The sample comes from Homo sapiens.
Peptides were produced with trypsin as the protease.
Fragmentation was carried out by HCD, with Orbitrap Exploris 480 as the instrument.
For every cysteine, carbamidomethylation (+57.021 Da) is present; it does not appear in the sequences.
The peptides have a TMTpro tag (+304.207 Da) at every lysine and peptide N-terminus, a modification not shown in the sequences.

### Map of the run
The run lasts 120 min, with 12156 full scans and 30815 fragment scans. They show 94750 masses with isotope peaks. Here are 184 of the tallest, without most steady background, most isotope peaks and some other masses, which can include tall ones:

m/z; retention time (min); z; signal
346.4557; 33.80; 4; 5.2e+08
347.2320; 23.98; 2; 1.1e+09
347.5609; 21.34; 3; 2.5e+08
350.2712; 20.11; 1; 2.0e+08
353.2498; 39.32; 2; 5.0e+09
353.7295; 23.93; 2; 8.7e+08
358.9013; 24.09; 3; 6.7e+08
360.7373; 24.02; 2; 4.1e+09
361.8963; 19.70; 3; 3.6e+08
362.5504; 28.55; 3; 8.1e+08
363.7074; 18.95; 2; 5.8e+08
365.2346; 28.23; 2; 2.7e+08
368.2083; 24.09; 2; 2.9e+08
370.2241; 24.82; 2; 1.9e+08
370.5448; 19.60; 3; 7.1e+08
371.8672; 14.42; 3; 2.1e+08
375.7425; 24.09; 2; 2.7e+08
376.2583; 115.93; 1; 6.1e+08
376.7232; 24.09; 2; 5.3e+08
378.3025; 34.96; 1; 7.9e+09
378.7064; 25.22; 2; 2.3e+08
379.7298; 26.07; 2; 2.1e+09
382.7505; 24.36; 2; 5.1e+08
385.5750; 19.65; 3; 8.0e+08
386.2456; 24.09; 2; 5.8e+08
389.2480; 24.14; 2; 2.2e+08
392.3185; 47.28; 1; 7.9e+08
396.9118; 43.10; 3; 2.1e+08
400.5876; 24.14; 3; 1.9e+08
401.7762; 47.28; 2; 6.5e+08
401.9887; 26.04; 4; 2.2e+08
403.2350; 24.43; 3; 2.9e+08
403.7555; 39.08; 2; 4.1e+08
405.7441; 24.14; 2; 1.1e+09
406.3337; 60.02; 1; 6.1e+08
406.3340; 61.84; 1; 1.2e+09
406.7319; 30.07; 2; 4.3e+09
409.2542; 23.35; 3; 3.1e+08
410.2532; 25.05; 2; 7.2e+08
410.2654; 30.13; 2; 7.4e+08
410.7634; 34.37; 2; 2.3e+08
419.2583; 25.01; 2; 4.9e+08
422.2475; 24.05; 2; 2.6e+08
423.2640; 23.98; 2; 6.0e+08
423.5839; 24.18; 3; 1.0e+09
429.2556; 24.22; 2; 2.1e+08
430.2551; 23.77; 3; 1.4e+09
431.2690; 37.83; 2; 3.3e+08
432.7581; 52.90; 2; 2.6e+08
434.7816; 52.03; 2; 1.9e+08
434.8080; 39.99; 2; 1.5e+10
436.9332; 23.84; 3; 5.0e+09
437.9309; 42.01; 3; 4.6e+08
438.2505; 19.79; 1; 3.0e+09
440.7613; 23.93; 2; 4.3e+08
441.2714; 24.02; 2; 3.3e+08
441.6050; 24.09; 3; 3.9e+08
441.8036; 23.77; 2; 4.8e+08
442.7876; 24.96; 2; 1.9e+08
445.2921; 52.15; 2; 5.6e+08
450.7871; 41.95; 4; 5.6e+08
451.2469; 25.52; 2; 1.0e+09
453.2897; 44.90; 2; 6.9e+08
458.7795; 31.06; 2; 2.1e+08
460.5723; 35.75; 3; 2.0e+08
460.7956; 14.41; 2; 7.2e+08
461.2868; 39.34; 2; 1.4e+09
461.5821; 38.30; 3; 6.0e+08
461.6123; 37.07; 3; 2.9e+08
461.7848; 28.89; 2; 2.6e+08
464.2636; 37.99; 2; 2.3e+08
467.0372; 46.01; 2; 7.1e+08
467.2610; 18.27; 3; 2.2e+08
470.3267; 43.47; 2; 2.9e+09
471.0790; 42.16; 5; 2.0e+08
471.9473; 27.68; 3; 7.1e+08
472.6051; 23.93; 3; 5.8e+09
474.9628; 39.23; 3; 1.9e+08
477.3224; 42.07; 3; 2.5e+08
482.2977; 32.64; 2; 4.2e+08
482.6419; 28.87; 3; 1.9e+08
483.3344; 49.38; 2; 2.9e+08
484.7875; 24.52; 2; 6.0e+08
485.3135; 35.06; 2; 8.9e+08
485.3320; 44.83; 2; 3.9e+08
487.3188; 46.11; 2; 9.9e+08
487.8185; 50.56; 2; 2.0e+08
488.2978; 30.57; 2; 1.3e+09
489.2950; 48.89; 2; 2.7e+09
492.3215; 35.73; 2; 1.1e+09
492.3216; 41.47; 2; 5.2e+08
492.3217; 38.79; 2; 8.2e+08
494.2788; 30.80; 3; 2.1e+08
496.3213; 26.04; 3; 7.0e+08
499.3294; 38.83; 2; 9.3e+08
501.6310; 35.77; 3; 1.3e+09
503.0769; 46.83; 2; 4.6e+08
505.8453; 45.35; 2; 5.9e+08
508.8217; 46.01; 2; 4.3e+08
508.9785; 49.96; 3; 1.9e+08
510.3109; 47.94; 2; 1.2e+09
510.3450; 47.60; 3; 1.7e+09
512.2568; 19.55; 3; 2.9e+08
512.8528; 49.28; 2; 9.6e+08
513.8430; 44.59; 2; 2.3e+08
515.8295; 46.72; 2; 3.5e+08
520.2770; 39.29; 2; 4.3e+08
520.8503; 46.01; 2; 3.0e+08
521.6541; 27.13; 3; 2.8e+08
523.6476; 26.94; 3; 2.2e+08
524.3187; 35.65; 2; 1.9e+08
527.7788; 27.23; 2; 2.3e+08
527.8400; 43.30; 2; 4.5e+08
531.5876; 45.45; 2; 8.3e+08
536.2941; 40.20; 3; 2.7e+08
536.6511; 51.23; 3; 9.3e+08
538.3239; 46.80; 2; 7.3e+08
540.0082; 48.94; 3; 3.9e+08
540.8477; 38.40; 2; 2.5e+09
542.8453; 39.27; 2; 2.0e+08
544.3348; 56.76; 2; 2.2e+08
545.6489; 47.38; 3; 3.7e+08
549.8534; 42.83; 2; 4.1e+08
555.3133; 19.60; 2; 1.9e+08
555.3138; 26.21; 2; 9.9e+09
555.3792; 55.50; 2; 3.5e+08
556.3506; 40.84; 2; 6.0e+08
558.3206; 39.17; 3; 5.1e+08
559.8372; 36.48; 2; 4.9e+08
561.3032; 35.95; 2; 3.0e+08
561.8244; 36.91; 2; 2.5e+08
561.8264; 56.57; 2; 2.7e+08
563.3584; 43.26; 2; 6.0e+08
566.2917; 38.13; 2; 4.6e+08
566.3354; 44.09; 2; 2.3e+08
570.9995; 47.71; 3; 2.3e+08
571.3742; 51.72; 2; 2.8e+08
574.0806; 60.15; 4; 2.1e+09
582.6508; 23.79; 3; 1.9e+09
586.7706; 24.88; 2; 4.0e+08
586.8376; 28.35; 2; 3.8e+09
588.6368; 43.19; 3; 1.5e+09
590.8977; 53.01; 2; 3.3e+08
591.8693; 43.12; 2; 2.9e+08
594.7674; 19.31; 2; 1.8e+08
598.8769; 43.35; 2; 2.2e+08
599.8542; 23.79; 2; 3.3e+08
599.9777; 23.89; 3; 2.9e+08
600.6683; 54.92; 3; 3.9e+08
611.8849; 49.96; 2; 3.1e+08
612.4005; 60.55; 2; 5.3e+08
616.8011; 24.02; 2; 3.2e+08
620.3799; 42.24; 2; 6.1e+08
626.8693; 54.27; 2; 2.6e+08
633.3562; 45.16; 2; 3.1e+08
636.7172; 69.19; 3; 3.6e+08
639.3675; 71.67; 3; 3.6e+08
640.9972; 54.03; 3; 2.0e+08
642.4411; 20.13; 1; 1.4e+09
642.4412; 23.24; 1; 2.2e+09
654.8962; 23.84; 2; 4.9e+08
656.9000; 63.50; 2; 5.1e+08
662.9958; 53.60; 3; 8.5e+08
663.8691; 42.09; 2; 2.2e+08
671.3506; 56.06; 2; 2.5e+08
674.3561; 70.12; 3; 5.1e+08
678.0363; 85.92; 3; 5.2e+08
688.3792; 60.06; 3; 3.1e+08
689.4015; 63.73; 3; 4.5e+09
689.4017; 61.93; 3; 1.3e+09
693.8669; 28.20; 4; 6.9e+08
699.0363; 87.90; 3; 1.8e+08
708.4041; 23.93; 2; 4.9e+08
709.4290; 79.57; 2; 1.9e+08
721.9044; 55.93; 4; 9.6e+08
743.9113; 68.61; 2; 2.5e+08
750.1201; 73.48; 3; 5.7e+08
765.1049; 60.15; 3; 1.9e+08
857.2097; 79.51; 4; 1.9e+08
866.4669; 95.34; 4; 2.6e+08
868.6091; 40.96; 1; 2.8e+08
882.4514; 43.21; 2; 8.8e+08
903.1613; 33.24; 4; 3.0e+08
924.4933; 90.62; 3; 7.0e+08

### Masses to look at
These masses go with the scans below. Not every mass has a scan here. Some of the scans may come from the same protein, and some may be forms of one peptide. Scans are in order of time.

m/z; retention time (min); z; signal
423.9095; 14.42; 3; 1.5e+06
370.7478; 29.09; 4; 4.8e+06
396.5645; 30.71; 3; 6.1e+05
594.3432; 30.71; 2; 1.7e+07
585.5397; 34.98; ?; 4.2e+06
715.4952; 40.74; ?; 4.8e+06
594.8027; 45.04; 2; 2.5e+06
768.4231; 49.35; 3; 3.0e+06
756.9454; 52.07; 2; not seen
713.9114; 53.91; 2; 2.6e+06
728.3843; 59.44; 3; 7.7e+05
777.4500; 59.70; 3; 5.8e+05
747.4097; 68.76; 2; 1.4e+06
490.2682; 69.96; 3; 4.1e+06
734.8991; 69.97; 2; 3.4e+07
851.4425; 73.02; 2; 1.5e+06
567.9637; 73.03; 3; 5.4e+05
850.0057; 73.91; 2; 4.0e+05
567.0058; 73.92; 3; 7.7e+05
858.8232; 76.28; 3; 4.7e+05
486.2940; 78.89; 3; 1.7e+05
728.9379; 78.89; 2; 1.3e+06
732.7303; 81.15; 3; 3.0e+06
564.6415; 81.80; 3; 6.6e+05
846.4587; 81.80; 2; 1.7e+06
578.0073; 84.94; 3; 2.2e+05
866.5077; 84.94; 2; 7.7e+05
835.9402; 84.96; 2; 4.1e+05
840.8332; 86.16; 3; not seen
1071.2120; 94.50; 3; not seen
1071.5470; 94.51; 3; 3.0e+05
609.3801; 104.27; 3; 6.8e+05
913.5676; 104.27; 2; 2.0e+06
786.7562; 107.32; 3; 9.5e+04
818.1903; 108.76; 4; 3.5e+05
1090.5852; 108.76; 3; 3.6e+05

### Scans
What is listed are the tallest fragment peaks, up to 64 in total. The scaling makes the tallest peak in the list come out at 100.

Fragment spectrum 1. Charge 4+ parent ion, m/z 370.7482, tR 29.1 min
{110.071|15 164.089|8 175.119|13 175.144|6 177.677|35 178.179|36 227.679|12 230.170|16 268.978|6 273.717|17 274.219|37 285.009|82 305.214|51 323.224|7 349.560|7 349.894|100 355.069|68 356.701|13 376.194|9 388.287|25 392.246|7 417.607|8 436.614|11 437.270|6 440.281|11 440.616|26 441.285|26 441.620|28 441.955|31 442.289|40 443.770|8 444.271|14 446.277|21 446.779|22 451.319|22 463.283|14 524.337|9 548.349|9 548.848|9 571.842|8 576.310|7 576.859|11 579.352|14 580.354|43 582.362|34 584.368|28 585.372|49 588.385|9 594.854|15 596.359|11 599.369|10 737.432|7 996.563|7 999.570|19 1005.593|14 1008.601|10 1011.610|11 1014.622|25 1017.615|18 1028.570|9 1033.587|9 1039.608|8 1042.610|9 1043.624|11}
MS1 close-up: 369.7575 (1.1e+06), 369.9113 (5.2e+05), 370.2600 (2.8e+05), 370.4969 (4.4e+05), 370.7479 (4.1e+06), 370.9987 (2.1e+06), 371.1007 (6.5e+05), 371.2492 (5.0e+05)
Identified fragments: -
Peptide call: unassigned

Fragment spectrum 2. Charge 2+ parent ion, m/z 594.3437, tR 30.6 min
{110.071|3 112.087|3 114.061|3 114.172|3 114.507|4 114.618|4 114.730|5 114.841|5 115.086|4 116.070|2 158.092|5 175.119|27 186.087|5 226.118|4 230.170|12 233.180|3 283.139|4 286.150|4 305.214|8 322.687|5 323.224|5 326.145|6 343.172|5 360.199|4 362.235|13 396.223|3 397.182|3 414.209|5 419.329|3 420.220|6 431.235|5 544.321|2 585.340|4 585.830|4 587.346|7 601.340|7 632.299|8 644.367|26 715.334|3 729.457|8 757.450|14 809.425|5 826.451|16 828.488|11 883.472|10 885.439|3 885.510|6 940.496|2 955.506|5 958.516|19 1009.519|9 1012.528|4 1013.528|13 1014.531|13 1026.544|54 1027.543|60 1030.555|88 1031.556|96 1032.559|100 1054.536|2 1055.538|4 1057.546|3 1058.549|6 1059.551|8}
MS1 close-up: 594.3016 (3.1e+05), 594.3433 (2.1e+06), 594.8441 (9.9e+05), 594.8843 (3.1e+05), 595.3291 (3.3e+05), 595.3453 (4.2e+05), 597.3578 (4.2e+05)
Identified fragments: y1 +R at 175.119, y3 +QQ at 431.235, y7 at 826.451, b1 +G at 362.235, b5 at 757.450, b6 +Q at 885.510, y1-NH3 at 158.092, y2-NH3 at 286.150, y3-NH3 at 414.209, y7-NH3 at 809.425, a5 at 729.457, parent-H2O(2+) at 585.340, parent-NH3(2+) at 585.830, Imm-R-NH3 at 112.087, tag ion at 305.214
Peptide call: GPLANQQR
How sure: very likely, 90%

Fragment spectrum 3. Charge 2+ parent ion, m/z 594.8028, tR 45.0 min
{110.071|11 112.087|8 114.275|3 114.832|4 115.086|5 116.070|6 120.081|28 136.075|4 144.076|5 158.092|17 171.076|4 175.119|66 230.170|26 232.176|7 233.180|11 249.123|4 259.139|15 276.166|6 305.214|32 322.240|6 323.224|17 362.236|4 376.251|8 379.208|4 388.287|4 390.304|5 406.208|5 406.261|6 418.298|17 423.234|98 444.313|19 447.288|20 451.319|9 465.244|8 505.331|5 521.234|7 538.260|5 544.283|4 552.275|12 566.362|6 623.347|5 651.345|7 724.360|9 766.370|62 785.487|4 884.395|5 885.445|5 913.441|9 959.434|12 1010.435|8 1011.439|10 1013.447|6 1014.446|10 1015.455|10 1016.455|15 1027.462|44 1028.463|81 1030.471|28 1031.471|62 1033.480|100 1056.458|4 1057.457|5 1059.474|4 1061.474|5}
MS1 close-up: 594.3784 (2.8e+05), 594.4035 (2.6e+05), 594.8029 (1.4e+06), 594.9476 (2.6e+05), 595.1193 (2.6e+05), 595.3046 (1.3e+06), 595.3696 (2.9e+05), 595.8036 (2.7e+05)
Identified fragments: y1 +R at 175.119, y2 +T at 276.166, y3 +F at 423.234, y4 +D at 538.260, y6 +SV at 724.360, b1 +C at 465.244, b2 +S at 552.275, b3 +V at 651.345, b4 +D at 766.370, b5 +F at 913.441, y1-NH3 at 158.092, y2-NH3 at 259.139, y3-NH3 at 406.208, y4-NH3 at 521.234, a3 at 623.347, a5 at 885.445, Imm-R-NH3 at 112.087, Imm-F at 120.081, tag ion at 305.214
Peptide call: CSVDFTR
How sure: near certain, 99%

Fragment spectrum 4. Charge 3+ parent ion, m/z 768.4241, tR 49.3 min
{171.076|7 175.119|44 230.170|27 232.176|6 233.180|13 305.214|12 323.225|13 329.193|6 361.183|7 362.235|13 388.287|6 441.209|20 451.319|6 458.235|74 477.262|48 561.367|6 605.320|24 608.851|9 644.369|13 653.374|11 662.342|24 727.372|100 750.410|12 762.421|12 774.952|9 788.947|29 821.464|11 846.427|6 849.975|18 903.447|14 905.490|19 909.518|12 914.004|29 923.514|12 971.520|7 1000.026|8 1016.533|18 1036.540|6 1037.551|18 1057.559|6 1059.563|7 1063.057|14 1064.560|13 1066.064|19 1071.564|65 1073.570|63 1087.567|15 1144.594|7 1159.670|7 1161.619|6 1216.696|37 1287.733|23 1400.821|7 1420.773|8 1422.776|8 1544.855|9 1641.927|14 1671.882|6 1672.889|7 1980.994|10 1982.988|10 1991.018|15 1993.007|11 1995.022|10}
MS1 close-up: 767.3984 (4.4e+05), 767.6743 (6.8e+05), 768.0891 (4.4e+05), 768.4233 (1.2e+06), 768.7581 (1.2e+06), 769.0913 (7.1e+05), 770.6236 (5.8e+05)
Identified fragments: y1 +R at 175.119, y3 +GE at 361.183, y4 +P at 458.235, y7 +P[+15.9949]GV at 727.372, y8 +K at 1159.670, y9 +G at 1216.696, y9(2+) at 608.851, y10 +A at 1287.733, y10(2+) at 644.369, y11 +L at 1400.821, y14 +PSG at 1641.927, y14(2+) at 821.464, y15(2+) +G at 849.975, y16(2+) +Q at 914.004, y17(2+) +D at 971.520, b1 +G at 362.235, b2 +D at 477.262, b3 +Q at 605.320, b4 +G at 662.342, b6 +PS at 846.427, b7 +G at 903.447, b8 +L at 1016.533, b9 +A at 1087.567, b10 +G at 1144.594, b11(2+) +K at 788.947, b14(2+) +P[+15.9949]GV at 923.514, y4-NH3 at 441.209, y16-NH3(2+) at 905.490, parent-H2O(3+) at 762.421, P[+15.9949]G internal at 171.076, AGK internal at 561.367, tag ion at 305.214
Peptide call: GDQGPSGLAGKP[+15.9949]GVPGER
How sure: likely, 70%

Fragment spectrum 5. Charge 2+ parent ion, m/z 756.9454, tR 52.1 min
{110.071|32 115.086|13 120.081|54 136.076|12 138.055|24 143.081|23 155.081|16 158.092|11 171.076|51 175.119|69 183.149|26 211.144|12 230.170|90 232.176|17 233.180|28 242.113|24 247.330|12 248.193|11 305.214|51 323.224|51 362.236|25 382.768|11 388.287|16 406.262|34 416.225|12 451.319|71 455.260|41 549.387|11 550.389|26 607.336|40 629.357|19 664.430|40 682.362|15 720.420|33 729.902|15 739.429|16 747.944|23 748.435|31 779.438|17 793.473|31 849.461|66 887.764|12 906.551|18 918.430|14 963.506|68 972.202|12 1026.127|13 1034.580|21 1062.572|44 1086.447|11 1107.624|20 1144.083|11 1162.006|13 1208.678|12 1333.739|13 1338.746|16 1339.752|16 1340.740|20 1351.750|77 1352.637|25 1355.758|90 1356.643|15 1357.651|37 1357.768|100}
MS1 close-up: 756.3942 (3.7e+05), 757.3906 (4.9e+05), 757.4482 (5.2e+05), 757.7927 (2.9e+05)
Identified fragments: y1 +K at 451.319, y2 +V at 550.389, y3 +N at 664.430, y4 +E at 793.473, y5 +L at 906.551, y7 +SN at 1107.624, b1 +T at 406.262, b3 +SN at 607.336, b4 +L at 720.420, b5 +E at 849.461, b6 +N at 963.506, b7 +V at 1062.572, a7 at 1034.580, parent-H2O(2+) at 747.944, parent-NH3(2+) at 748.435, tag ion at 305.214
Peptide call: TSNLENVK
How sure: near certain, 99%

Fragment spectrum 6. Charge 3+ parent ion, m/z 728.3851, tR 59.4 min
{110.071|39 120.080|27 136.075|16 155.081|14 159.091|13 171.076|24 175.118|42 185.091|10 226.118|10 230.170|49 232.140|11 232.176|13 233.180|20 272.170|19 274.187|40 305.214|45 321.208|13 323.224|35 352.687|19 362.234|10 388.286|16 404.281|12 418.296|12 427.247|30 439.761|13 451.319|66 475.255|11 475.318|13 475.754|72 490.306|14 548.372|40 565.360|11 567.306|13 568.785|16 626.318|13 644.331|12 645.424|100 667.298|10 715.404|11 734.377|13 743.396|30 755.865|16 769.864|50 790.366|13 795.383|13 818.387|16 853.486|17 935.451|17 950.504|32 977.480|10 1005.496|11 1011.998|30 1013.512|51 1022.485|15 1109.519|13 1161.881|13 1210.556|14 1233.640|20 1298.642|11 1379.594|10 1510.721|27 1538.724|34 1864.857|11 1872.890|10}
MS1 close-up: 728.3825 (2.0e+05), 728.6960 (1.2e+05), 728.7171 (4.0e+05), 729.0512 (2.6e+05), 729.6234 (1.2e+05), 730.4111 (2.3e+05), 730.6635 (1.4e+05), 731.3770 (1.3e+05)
Identified fragments: y1 +K at 451.319, y2 +P at 548.372, y3 +P at 645.424, y8 at 1233.640, b1 +I at 418.296, b5 at 950.504, b5(2+) at 475.754, b7(2+) +GQ[+0.9840] at 568.785, b10 +WSE at 1538.724, b10(2+) at 769.864, b11(2+) +P at 818.387, a10 at 1510.721, Imm-W at 159.091, tag ion at 305.214
Peptide call: ITCRN[+0.9840]GQ[+0.9840]WSEPPK
How sure: near certain, 98%

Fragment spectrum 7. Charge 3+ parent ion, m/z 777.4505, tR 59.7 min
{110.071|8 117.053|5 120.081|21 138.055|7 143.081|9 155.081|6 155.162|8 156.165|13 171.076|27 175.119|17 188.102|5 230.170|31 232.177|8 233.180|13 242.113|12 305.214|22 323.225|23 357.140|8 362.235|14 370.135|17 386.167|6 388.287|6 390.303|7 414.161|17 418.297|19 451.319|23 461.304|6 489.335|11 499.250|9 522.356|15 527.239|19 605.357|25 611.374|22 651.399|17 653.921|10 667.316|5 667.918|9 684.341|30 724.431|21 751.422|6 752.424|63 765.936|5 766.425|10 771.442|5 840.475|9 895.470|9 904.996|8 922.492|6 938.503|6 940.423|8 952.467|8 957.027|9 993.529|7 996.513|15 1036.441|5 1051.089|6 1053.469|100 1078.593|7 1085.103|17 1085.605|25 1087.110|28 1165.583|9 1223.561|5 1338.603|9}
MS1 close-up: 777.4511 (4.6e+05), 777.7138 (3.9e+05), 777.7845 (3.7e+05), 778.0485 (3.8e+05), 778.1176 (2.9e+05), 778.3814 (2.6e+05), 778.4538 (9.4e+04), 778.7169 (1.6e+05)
Identified fragments: y1 +K at 451.319, y2 +A at 522.356, y3 +E at 651.399, y4 +D at 766.425, y5 +E at 895.470, y6 +T at 996.513, y12(2+) at 957.027, b1 +L at 418.297, b2 +A at 489.335, b6(2+) at 611.374, b7(2+) +I at 667.918, b10(2+) +TED at 840.475, b11(2+) +E at 904.996, a1 at 390.303, parent-H2O(3+) at 771.442, tag ion at 305.214
Peptide call: LAGKENITEDEAK
How sure: near certain, 99%

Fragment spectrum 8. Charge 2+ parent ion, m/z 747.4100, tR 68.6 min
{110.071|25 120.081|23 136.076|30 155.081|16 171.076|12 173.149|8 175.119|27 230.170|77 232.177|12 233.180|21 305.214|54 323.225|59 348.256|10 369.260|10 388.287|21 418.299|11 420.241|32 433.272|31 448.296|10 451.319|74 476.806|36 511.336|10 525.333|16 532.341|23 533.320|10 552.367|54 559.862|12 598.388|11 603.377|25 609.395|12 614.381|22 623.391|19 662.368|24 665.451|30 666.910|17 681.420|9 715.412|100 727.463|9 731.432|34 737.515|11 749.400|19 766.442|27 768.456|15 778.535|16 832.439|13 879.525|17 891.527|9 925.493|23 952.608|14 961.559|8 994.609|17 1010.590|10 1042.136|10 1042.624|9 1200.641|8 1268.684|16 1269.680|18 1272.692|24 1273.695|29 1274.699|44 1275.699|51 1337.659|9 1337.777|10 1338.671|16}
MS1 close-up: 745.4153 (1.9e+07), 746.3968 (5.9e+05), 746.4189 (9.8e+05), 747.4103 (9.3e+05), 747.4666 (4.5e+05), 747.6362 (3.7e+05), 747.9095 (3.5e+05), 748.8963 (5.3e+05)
Identified fragments: y1 +K at 451.319, y2 +F at 598.388, b1 +D at 420.241, b2 +L at 533.320, b3 +E at 662.368, b4 +S at 749.400, y3-CH4SO at 681.420, y4-CH4SO at 768.456, b5-CH4SO at 832.439, parent-CH4SO(2+) at 715.412, Imm-F at 120.081, tag ion at 305.214
Peptide call: DLESM[+15.9949]FK
How sure: very likely, 90%

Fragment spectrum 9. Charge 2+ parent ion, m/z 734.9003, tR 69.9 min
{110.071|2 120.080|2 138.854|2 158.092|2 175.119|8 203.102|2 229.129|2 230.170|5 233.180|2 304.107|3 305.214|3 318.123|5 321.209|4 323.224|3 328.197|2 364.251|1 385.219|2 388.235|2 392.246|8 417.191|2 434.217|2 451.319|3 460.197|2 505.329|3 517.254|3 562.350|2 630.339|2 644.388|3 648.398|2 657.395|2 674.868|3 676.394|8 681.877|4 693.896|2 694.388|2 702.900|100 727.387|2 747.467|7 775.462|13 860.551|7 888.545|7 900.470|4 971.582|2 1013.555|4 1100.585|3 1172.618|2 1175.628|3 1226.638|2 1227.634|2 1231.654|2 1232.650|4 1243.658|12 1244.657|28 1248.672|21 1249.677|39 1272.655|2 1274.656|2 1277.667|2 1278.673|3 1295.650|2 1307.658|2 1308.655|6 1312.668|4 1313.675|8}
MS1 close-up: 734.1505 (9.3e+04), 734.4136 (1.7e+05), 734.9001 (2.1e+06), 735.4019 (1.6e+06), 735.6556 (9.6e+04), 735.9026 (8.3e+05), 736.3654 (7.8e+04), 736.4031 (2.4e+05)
Identified fragments: y1 +R at 175.119, y3 +VC at 434.217, b1 +S at 392.246, b2 +L at 505.329, b3 +G at 562.350, b4 +N at 676.394, b5 +V at 775.462, b6 +I at 888.545, y1-NH3 at 158.092, y2-NH3 at 318.123, y3-NH3 at 417.191, y4-CH4SO at 517.254, y5-CH4SO at 630.339, y8-CH4SO at 900.470, y9-CH4SO at 1013.555, b7-CH4SO at 971.582, a1 at 364.251, a4 at 648.398, a5 at 747.467, a6 at 860.551, parent-CH4SO(2+) at 702.900, tag ion at 305.214
Peptide call: SLGNVIM[+15.9949]VCR
How sure: near certain, 99%

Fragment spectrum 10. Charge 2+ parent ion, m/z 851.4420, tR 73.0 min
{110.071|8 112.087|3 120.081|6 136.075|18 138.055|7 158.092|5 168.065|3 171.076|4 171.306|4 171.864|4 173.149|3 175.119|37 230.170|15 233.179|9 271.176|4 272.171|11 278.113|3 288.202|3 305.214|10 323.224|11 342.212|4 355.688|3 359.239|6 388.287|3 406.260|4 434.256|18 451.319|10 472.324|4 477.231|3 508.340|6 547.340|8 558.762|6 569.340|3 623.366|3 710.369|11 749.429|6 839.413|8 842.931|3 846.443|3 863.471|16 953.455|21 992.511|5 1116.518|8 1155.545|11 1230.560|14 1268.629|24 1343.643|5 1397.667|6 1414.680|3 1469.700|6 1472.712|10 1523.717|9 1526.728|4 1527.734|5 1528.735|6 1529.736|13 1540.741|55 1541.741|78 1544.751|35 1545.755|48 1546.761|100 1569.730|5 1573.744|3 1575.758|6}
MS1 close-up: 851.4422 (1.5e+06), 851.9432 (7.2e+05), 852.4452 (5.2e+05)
Identified fragments: y1 +R at 175.119, y2 +L at 288.202, y3 +A at 359.239, y4 +I at 472.324, y6 +YN at 749.429, y7 +N at 863.471, y8 +E at 992.511, y9 +M[+31.9898] at 1155.545, y10 +I at 1268.629, b1 +E at 434.256, b2 +I at 547.340, b3 +M[+31.9898] at 710.369, b4 +E at 839.413, b5 +N at 953.455, b6 +Y at 1116.518, b7 +N at 1230.560, b8 +I at 1343.643, b9 +A at 1414.680, y1-NH3 at 158.092, y2-NH3 at 271.176, y3-NH3 at 342.212, y5-NH3 at 569.340, y7-NH3 at 846.443, a1 at 406.260, parent-NH3(2+) at 842.931, Imm-R-NH3 at 112.087, Imm-Y at 136.075, tag ion at 305.214
Peptide call: EIM[+31.9898]ENYNIALR
How sure: very likely, 90%

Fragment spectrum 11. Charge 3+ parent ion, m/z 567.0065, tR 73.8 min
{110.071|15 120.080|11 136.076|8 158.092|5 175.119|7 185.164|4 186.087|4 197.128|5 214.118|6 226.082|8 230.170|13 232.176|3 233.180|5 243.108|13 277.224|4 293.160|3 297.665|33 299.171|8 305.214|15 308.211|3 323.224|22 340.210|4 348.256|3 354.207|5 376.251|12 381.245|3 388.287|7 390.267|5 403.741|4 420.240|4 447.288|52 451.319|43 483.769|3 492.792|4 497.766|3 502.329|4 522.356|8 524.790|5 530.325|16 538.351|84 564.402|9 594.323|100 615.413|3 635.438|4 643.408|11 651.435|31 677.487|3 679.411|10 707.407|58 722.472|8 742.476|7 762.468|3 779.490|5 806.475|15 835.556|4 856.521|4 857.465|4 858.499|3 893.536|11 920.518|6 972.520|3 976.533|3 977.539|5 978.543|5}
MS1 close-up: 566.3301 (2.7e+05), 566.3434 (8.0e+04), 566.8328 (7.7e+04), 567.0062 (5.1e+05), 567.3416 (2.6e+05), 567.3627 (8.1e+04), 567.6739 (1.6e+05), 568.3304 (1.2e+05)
Identified fragments: y1 +K at 451.319, y2 +S at 538.351, y3 +L at 651.435, y4 +Q at 779.490, y5 +N at 893.536, b1 +A at 376.251, b2 +A at 447.288, b3 +M[+15.9949] at 594.323, b4 +I at 707.407, b5 +V at 806.475, b6 +N at 920.518, y4-NH3 at 762.468, y4-H2O(2+) at 381.245, b3-CH4SO at 530.325, b4-CH4SO at 643.408, b5-CH4SO at 742.476, b6-CH4SO at 856.521, a1 at 348.256, a4 at 679.411, VN internal at 214.118, NQ internal at 243.108, tag ion at 305.214
Peptide call: AAM[+15.9949]IVNQLSK
How sure: near certain, 99%

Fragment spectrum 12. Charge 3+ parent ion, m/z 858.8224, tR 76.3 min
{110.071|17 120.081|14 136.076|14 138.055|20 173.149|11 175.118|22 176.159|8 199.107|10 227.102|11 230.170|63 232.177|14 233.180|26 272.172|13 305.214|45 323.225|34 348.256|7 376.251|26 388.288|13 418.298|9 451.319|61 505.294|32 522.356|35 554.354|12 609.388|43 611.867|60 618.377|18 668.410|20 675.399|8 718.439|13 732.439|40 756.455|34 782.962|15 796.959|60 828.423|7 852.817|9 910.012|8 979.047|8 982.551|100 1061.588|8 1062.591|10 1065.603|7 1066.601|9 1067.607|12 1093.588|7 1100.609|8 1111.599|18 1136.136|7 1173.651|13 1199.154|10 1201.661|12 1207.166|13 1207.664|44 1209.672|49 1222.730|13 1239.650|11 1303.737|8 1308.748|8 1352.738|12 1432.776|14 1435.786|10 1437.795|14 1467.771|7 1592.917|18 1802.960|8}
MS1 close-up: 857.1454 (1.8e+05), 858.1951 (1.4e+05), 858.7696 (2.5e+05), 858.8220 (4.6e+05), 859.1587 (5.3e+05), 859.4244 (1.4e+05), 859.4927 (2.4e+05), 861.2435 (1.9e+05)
Identified fragments: y1 +K at 451.319, y2 +A at 522.356, y3 +S at 609.388, y4 +F at 756.455, y6 +PE at 982.551, y7 +E at 1111.599, y8 +Q at 1239.650, y9 +L at 1352.738, y10 +D at 1467.771, y12(2+) +GK at 979.047, b1 +A at 376.251, b2 +E at 505.294, b3 +L at 618.377, b4 +G at 675.399, b5(2+) +K at 554.354, b6 +D at 1222.730, b6(2+) at 611.867, b7(2+) +L at 668.410, b8(2+) +Q at 732.439, b9 +E at 1592.917, b9(2+) at 796.959, b11(2+) +PE at 910.012, y7-H2O at 1093.588, a1 at 348.256, parent-H2O(3+) at 852.817, EP-CO internal at 199.107, EP internal at 227.102, LGKD internal at 718.439, Imm-F at 120.081, tag ion at 305.214
Peptide call: AELGKDLQEPEFSAK
How sure: near certain, 99%

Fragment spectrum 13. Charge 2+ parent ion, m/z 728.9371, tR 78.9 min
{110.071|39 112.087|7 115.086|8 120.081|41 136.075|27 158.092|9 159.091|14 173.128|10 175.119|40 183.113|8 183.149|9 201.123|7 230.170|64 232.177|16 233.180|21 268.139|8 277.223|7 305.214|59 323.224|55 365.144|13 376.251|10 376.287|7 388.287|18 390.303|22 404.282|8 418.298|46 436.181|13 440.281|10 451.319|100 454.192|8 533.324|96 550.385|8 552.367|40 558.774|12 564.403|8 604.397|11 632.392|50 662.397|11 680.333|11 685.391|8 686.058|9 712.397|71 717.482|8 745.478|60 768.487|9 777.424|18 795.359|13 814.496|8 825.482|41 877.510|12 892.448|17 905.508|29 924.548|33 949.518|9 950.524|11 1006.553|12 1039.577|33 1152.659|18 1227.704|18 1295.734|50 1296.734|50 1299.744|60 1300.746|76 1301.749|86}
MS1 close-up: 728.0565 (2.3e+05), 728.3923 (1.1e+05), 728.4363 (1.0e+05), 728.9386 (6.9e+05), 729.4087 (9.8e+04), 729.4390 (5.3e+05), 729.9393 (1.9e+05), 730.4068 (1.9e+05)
Identified fragments: y1 +K at 451.319, y2 +T at 552.367, y3 +C at 712.397, y4 +L at 825.482, y5 +V at 924.548, y6 +D at 1039.577, b1 +L at 418.298, b2 +D at 533.324, b3 +V at 632.392, b4 +L at 745.478, b5 +C at 905.508, b6 +T at 1006.553, a1 at 390.303, a3 at 604.397, a4 at 717.482, a5 at 877.510, tag ion at 305.214
Peptide call: LDVLCTK
How sure: near certain, 99%

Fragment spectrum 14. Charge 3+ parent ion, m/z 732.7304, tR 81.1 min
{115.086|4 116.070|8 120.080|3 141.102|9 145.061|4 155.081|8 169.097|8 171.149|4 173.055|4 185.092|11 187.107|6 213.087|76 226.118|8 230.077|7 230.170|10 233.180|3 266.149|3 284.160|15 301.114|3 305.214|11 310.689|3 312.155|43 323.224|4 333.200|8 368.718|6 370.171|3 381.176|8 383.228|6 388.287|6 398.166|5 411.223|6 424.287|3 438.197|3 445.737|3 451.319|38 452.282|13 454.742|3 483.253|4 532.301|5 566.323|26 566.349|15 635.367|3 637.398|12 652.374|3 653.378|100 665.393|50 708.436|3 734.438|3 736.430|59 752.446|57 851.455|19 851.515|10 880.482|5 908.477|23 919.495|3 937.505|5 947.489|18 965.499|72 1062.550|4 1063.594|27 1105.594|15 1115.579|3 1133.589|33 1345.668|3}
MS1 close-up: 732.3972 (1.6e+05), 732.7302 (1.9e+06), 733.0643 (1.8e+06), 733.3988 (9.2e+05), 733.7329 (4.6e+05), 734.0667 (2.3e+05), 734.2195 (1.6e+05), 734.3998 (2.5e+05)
Identified fragments: y1 +K at 451.319, y2 +D at 566.349, y3 +S at 653.378, y4 +V at 752.446, y5 +V at 851.515, y7 +PD at 1063.594, y7(2+) at 532.301, b1 +F at 452.282, b2 +N at 566.323, b3 +V at 665.393, b4 +A at 736.430, b5 +N[+0.9840] at 851.455, b6 +G at 908.477, b7 +G at 965.499, b8 +P at 1062.550, b9 +A at 1133.589, b11 +PD at 1345.668, y3-H2O at 635.367, y4-H2O at 734.438, b7-H2O at 947.489, b9-H2O at 1115.579, a1 at 424.287, a3 at 637.398, a4 at 708.436, a6 at 880.482, a7 at 937.505, a9 at 1105.594, PA-CO internal at 141.102, N[+0.9840]G-CO internal at 145.061, GP internal at 155.081, PA internal at 169.097, N[+0.9840]G internal at 173.055, PD-CO internal at 185.092, VS internal at 187.107, PD internal at 213.087, GPA internal at 226.118, N[+0.9840]GG internal at 230.077, PAP internal at 266.149, AN[+0.9840]GG internal at 301.114, PDV internal at 312.155, PAPD internal at 381.176, PDVV internal at 411.223, Imm-F at 120.080, tag ion at 305.214
Peptide call: FNVAN[+0.9840]GGPAPDVVSDK
How sure: near certain, 99%

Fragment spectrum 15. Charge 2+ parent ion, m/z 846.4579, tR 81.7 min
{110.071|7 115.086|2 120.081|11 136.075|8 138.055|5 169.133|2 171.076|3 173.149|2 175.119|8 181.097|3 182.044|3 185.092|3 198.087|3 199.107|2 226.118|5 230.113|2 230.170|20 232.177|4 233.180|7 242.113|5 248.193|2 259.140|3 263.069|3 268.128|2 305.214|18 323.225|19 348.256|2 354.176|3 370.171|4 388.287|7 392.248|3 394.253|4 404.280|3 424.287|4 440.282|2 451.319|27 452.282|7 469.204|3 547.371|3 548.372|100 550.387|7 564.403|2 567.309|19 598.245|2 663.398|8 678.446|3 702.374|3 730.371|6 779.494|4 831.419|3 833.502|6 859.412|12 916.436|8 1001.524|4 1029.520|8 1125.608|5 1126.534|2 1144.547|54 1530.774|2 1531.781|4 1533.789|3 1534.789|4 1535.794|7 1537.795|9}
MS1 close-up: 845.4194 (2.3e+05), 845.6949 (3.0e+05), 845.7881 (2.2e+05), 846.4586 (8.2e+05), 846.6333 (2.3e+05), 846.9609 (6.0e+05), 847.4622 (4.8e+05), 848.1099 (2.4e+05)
Identified fragments: y1 +K at 451.319, y2 +P at 548.372, y3 +D at 663.398, y5 +GL at 833.502, y7 +YE at 1125.608, b1 +F at 452.282, b2 +D at 567.309, b3 +Y at 730.371, b4 +E at 859.412, b5 +G at 916.436, b6 +L at 1029.520, b7 +D at 1144.547, b7-H2O at 1126.534, a1 at 424.287, a3 at 702.374, a4 at 831.419, a6 at 1001.524, Imm-F at 120.081, Imm-Y at 136.075, tag ion at 305.214
Peptide call: FDYEGLDPK
How sure: near certain, 99%

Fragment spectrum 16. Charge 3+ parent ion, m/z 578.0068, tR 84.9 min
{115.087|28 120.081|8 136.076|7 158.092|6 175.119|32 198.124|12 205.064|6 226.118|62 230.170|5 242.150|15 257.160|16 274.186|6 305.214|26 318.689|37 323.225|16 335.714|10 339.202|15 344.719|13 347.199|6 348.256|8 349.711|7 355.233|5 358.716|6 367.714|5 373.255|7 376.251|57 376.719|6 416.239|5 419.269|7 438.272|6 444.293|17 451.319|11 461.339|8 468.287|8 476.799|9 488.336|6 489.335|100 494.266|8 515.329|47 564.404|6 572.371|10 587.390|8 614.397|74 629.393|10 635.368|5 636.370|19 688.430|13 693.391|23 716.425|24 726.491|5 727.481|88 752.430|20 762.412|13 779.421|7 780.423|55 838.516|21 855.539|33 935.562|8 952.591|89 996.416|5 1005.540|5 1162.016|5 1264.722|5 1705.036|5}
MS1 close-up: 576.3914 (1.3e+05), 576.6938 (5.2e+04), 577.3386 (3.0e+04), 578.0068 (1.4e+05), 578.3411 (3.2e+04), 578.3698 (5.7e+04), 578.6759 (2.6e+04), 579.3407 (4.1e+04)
Identified fragments: y1 +R at 175.119, y2 +V at 274.186, y3 +V at 373.255, y4 +A at 444.293, y5 +A at 515.329, y6 +V at 614.397, y7 +L at 727.481, y8 +Q at 855.539, y9 +P at 952.591, y9(2+) at 476.799, b1 +A at 376.251, b2 +L at 489.335, b3 +M[+15.9949] at 636.370, b4 +G at 693.391, b5 +S at 780.423, b7 +PQ at 1005.540, y1-NH3 at 158.092, y2-NH3 at 257.160, y8-NH3 at 838.516, y9-NH3 at 935.562, y9-NH3(2+) at 468.287, b3-CH4SO at 572.371, b4-CH4SO at 629.393, b5-CH4SO at 716.425, b5-H2O at 762.412, a1 at 348.256, a2 at 461.339, a5 at 752.430, PQ-CO internal at 198.124, M[+15.9949]G internal at 205.064, PQ internal at 226.118, QL internal at 242.150, PQL internal at 339.202, LVAA internal at 355.233, PQLV internal at 438.272, tag ion at 305.214
Peptide call: ALM[+15.9949]GSPQLVAAVVR
How sure: near certain, 99%

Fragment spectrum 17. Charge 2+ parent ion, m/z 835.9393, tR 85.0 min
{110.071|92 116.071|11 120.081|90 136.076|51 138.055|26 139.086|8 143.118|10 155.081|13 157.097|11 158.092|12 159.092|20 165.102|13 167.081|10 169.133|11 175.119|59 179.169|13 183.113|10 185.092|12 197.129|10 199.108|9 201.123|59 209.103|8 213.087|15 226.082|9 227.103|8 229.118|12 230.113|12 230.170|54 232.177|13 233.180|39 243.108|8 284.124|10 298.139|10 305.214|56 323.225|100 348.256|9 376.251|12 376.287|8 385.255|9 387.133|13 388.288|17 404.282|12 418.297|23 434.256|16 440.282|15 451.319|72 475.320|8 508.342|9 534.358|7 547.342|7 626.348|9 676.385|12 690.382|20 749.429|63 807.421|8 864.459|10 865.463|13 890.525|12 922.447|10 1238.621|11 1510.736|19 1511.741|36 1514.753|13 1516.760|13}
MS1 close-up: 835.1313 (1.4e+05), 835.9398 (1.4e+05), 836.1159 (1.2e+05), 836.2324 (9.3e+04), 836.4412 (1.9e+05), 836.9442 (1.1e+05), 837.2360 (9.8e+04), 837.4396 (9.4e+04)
Relative to scan 10, this peptide measures about 31.01 Da lighter. Shared peaks include scan 10's b1, b2, y1 and y6. Shifted by that mass: scan 10's b5 to 922.447.
Identified fragments: y1 +R at 175.119, y6 at 749.429, y7 +N[+0.9840] at 864.459, b1 +E at 434.256, b2 +I at 547.342, b4 +ME at 807.421, b5 +N[+0.9840] at 922.447, y1-NH3 at 158.092, Imm-Y at 136.076, tag ion at 305.214
Peptide call: EIMEN[+0.9840]YNIALR
How sure: near certain, 99%

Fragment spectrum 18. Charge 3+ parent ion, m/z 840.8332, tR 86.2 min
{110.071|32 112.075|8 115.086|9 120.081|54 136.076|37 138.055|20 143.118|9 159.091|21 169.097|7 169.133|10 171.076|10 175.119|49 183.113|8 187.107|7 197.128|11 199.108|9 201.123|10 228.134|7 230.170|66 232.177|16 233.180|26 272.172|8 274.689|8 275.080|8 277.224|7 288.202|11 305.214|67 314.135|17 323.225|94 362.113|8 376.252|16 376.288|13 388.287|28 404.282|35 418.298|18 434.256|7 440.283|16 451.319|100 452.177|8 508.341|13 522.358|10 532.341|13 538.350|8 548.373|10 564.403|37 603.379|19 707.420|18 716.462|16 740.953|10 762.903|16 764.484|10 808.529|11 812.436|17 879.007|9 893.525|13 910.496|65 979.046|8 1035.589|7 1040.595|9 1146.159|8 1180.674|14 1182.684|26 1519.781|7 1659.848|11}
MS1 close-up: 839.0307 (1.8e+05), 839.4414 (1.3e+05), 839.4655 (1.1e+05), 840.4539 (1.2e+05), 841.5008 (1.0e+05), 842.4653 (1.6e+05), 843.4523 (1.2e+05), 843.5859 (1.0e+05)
Identified fragments: y1 +K at 451.319, y2 +L at 564.403, y4 +AE at 764.484, y5 +E at 893.525, y6 +F at 1040.595, b1 +V at 404.282, b2 +Q at 532.341, b3 +A at 603.379, b4 +L at 716.462, b9(2+) at 740.953, b11(2+) +FE at 879.007, b13(2+) +AE at 979.046, b14(2+) +L at 1035.589, a1 at 376.288, Imm-F at 120.081, tag ion at 305.214
Peptide call: VQALSSASKFEAELK
How sure: near certain, 99%

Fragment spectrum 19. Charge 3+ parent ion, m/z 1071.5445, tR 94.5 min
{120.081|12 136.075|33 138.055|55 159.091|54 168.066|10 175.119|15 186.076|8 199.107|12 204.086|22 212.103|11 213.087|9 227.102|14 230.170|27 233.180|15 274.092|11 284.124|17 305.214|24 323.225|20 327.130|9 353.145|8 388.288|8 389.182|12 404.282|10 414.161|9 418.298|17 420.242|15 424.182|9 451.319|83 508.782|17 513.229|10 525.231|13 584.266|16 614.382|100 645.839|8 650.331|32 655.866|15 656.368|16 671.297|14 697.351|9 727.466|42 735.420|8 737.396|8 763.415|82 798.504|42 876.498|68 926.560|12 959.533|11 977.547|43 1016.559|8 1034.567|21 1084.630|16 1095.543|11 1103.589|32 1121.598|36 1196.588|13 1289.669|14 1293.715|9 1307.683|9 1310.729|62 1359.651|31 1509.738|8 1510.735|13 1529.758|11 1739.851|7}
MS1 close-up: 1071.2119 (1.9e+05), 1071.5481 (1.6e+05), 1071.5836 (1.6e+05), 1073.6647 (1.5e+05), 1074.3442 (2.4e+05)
Identified fragments: y1 +K at 451.319, y2 +Y at 614.382, y3 +I at 727.466, y4 +A at 798.504, y5 +Q at 926.560, y7 +GT at 1084.630, y9 +PE at 1310.729, y9(2+) at 655.866, y10(2+) +Y at 737.396, b1 +N[+0.9840] at 420.242, b3 +TE at 650.331, b4 +I at 763.415, b5 +L at 876.498, b6 +T at 977.547, b7 +G at 1034.567, b8 +S at 1121.598, b9 +W at 1307.683, b11 +SD at 1509.738, b6-H2O at 959.533, b7-H2O at 1016.559, b8-H2O at 1103.589, b9-H2O at 1289.669, a4 at 735.420, PE-CO internal at 199.107, PE internal at 227.102, PEG internal at 284.124, PEGTQ internal at 513.229, PEGTQA internal at 584.266, Imm-Y at 136.075, Imm-W at 159.091, tag ion at 305.214, y9(2+) M+1 at 656.368, b11 M+1 at 1510.735
Peptide call: N[+0.9840]TEILTGSWSDQTYPEGTQAIYK as its M+1 isotope
How sure: very likely, 85%

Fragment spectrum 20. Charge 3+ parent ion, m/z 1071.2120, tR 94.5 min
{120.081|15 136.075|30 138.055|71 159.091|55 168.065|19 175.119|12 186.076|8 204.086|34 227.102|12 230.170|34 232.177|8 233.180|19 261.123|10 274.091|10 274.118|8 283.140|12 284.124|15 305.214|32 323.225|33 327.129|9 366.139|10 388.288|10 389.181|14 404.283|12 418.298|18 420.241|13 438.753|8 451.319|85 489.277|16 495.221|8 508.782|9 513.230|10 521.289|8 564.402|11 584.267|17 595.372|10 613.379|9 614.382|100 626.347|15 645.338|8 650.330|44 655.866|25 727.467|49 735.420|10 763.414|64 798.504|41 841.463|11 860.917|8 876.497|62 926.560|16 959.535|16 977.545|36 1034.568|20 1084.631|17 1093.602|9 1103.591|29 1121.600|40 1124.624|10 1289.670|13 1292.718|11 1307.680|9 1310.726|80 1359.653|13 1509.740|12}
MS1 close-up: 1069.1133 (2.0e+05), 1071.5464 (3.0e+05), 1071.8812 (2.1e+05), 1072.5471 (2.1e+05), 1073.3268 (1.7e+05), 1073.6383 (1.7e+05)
Identified fragments: y1 +K at 451.319, y2 +Y at 614.382, y3 +I at 727.467, y4 +A at 798.504, y5 +Q at 926.560, y7 +GT at 1084.631, y9 +PE at 1310.726, y9(2+) at 655.866, b1 +N[+0.9840] at 420.241, b2 +T at 521.289, b3 +E at 650.330, b4 +I at 763.414, b5 +L at 876.497, b6 +T at 977.545, b7 +G at 1034.568, b8 +S at 1121.600, b9 +W at 1307.680, b11 +SD at 1509.740, y9-H2O at 1292.718, b6-H2O at 959.535, b8-H2O at 1103.591, b9-H2O at 1289.670, a4 at 735.420, a8 at 1093.602, PE internal at 227.102, YP internal at 261.123, SW internal at 274.118, PEG internal at 284.124, PEGTQ internal at 513.230, PEGTQA internal at 584.267, Imm-Y at 136.075, Imm-W at 159.091, tag ion at 305.214
Peptide call: N[+0.9840]TEILTGSWSDQTYPEGTQAIYK
How sure: near certain, 99%

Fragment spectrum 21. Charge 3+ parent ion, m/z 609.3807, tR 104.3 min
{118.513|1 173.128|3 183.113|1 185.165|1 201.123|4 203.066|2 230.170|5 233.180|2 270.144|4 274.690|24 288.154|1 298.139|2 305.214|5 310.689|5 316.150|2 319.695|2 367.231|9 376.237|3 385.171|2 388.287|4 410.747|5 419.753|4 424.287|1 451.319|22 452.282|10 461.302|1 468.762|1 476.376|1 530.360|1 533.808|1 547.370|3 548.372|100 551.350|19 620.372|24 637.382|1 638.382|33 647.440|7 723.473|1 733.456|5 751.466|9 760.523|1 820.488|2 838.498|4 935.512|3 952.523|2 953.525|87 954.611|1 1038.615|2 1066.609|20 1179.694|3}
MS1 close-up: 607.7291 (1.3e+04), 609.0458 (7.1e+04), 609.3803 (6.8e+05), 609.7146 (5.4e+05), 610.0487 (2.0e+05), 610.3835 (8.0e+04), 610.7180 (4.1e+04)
Identified fragments: y1 +K at 451.319, y2 +P at 548.372, y2(2+) at 274.690, y3 +V at 647.440, y4 +L at 760.523, b1 +F at 452.282, b2 +V at 551.350, b3 +S at 638.382, b4 +I at 751.466, b5 +S at 838.498, b6 +D at 953.525, b7 +L at 1066.609, b8 +L at 1179.694, y2-H2O at 530.360, b3-H2O at 620.372, b4-H2O at 733.456, b5-H2O at 820.488, b6-H2O at 935.512, a1 at 424.287, a4 at 723.473, a7 at 1038.615, SI-CO internal at 173.128, SI-H2O internal at 183.113, SI internal at 201.123, SD internal at 203.066, SIS-H2O internal at 270.144, SIS internal at 288.154, ISD-H2O internal at 298.139, ISD internal at 316.150, tag ion at 305.214
Peptide call: FVSISDLLVPK
How sure: near certain, 99%

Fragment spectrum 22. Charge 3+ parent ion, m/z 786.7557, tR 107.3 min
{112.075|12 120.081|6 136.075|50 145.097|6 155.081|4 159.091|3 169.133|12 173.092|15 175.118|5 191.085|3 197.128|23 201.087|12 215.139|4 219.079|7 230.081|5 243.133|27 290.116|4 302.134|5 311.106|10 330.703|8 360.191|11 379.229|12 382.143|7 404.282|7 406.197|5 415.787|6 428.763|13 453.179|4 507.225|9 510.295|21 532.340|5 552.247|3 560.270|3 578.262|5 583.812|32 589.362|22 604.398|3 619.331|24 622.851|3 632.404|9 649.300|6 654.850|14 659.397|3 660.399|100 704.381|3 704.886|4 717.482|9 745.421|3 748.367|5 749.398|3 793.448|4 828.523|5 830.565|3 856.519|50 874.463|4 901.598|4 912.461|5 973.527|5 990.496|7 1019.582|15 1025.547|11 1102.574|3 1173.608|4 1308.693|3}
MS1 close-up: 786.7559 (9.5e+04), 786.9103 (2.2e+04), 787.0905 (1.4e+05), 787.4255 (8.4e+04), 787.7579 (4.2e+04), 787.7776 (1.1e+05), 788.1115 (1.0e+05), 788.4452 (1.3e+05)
Identified fragments: b1 +V at 404.282, b3 +GA at 532.340, b4 +G at 589.362, b5 +A at 660.399, b7 +PV at 856.519, b8 +Y at 1019.582, b11 +M[+15.9949]AA at 1308.693, y2-H2O at 243.133, a5 at 632.404, a7 at 828.523, TA-CO internal at 145.097, TA-H2O internal at 155.081, PV-CO internal at 169.133, TA internal at 173.092, M[+15.9949]A-CO internal at 191.085, PV internal at 197.128, AE internal at 201.087, LT internal at 215.139, M[+15.9949]A internal at 219.079, M[+15.9949]AA internal at 290.116, TAE internal at 302.134, YM[+15.9949] internal at 311.106, PVY internal at 360.191, YM[+15.9949]A internal at 382.143, LEY internal at 406.197, YM[+15.9949]AA internal at 453.179, PVYM[+15.9949] internal at 507.225, PVYM[+15.9949]A internal at 578.262, PVYM[+15.9949]AA internal at 649.300, Imm-Y at 136.075
Peptide call: VGAGAPVYM[+15.9949]AAVLEYLTAEI
How sure: very likely, 90%

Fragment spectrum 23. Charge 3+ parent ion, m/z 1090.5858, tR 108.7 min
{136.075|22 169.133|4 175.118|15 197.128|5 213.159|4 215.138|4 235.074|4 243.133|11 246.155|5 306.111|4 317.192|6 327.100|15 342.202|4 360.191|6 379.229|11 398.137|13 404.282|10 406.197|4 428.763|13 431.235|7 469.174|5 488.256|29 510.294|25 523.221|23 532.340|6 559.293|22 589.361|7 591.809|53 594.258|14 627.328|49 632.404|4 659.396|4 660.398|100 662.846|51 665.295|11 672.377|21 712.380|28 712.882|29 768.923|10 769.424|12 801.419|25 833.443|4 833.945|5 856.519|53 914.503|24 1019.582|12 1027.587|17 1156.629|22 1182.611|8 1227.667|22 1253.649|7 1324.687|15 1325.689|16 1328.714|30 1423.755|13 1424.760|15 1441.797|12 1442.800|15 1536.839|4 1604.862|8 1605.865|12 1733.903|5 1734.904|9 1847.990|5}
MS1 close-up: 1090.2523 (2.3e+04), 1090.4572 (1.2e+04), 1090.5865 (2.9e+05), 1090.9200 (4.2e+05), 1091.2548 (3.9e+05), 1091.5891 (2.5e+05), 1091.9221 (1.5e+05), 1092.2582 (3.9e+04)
Relative to scan 22, this peptide measures about 911.49 Da heavier. Shared peaks include that scan's b1, b3, b4, b5, b7 and b8.
Identified fragments: y1 +R at 175.118, y2 +A at 246.155, y3 +A at 317.192, y4 +N at 431.235, y5 +G at 488.256, y6 +A at 559.293, y7 +L at 672.377, y8 +E at 801.419, y9 +L at 914.503, y10 +I at 1027.587, y11 +E at 1156.629, y12 +A at 1227.667, y13 +T at 1328.714, y14 +L at 1441.797, y15 +Y at 1604.862, y16 +E at 1733.903, b1 +V at 404.282, b3 +GA at 532.340, b4 +G at 589.361, b5 +A at 660.398, b7 +PV at 856.519, b8 +Y at 1019.582, b9 +M[+31.9898] at 1182.611, b10 +A at 1253.649, b11 +A at 1324.687, b12 +V at 1423.755, b13 +L at 1536.839, y14-NH3 at 1424.760, y14-NH3(2+) at 712.882, a5 at 632.404, PV-CO internal at 169.133, PV internal at 197.128, VL internal at 213.159, LT internal at 215.138, M[+31.9898]A internal at 235.074, LE internal at 243.133, M[+31.9898]AA internal at 306.111, YM[+31.9898] internal at 327.100, VLE internal at 342.202, PVY internal at 360.191, YM[+31.9898]A internal at 398.137, LEY internal at 406.197, YM[+31.9898]AA internal at 469.174, PVYM[+31.9898] internal at 523.221, PVYM[+31.9898]A internal at 594.258, PVYM[+31.9898]AA internal at 665.295, Imm-Y at 136.075, b11 M+1 at 1325.689, y14 M+1 at 1442.800, y15 M+1 at 1605.865, y16 M+1 at 1734.904
Peptide call: VGAGAPVYM[+31.9898]AAVLEYLTAEILELAGNAAR
How sure: very likely, 90%

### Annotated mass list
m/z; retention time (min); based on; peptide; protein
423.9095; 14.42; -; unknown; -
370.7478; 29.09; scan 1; unknown; -
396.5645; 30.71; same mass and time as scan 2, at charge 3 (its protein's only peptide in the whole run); GPLANQQR; SHROOM1 (rests on one peptide)
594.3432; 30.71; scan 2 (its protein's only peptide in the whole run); GPLANQQR; SHROOM1 (rests on one peptide)
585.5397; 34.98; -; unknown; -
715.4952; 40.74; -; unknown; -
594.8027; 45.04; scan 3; CSVDFTR; LTA4H
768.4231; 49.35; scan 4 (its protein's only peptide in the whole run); GDQGPSGLAGKP[+15.9949]GVPGER (uncertain); COL8A2, if the peptide is right (rests on one peptide)
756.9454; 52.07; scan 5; TSNLENVK; HNMT
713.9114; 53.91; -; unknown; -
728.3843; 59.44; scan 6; ITCRN[+0.9840]GQ[+0.9840]WSEPPK; CFH (or a close relative)
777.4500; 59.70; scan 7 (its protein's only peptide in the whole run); LAGKENITEDEAK; BROX (rests on one peptide)
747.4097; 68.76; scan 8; DLESM[+15.9949]FK; EFHD1
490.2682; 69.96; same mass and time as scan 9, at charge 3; SLGNVIM[+15.9949]VCR; CFH
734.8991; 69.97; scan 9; SLGNVIM[+15.9949]VCR; CFH
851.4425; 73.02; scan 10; EIM[+31.9898]ENYNIALR; CFH (or a close relative)
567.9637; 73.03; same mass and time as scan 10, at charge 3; EIM[+31.9898]ENYNIALR; CFH (or a close relative)
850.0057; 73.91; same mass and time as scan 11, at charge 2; AAM[+15.9949]IVNQLSK; JUP
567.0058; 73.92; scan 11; AAM[+15.9949]IVNQLSK; JUP
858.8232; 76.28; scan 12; AELGKDLQEPEFSAK; HNMT
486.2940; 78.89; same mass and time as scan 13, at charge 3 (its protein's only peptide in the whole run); LDVLCTK; NT5E (rests on one peptide)
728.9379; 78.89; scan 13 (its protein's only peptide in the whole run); LDVLCTK; NT5E (rests on one peptide)
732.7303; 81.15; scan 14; FNVAN[+0.9840]GGPAPDVVSDK; PGM5
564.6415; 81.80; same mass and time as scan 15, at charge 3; FDYEGLDPK; PGM5
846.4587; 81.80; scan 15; FDYEGLDPK; PGM5
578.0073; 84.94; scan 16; ALM[+15.9949]GSPQLVAAVVR; JUP
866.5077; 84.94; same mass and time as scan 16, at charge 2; ALM[+15.9949]GSPQLVAAVVR; JUP
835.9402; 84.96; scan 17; EIMEN[+0.9840]YNIALR; CFH (or a close relative)
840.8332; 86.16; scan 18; VQALSSASKFEAELK; EFHD1
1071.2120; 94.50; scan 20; N[+0.9840]TEILTGSWSDQTYPEGTQAIYK; CFH
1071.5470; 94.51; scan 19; N[+0.9840]TEILTGSWSDQTYPEGTQAIYK as its M+1 isotope; CFH
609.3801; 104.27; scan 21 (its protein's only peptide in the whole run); FVSISDLLVPK; GDI2 (rests on one peptide)
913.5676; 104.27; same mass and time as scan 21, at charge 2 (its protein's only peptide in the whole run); FVSISDLLVPK; GDI2 (rests on one peptide)
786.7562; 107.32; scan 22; VGAGAPVYM[+15.9949]AAVLEYLTAEI; H2AC18 (or a close relative)
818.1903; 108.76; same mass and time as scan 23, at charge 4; VGAGAPVYM[+31.9898]AAVLEYLTAEILELAGNAAR; H2AC18 (or a close relative)
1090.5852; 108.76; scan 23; VGAGAPVYM[+31.9898]AAVLEYLTAEILELAGNAAR; H2AC18 (or a close relative)

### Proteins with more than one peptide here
- Scans 5 and 12: 2 peptides of Histamine N-methyltransferase (HNMT, P50135). These scans cover residues 105-112 and 260-274 of its 292 residues.
- Scans 6, 9, 10, 17, 19 and 20: 4 peptides of Complement factor H (CFH, P08603). These scans cover residues 29-51, 58-67, 1150-1162 and 1172-1182 of its 1231 residues. 2 of the peptides could also come from a close relative.
- Scans 8 and 18: 2 peptides of EF-hand domain-containing protein D1 (EFHD1, Q9BUP0). These scans cover residues 94-100 and 196-210 of its 239 residues.
- Scans 11 and 16: 2 peptides of Junction plakoglobin (JUP, P14923). These scans cover residues 162-171 and 178-191 of its 745 residues.
- Scans 14 and 15: 2 peptides of Phosphoglucomutase-like protein 5 (PGM5, Q15124). These scans cover residues 136-151 and 433-441 of its 567 residues.
- Scans 22 and 23: 2 peptides of Histone H2A type 2-A (H2AC18, Q6FI13). These scans cover residues 44-72 of its 130 residues. Each could also come from a close relative.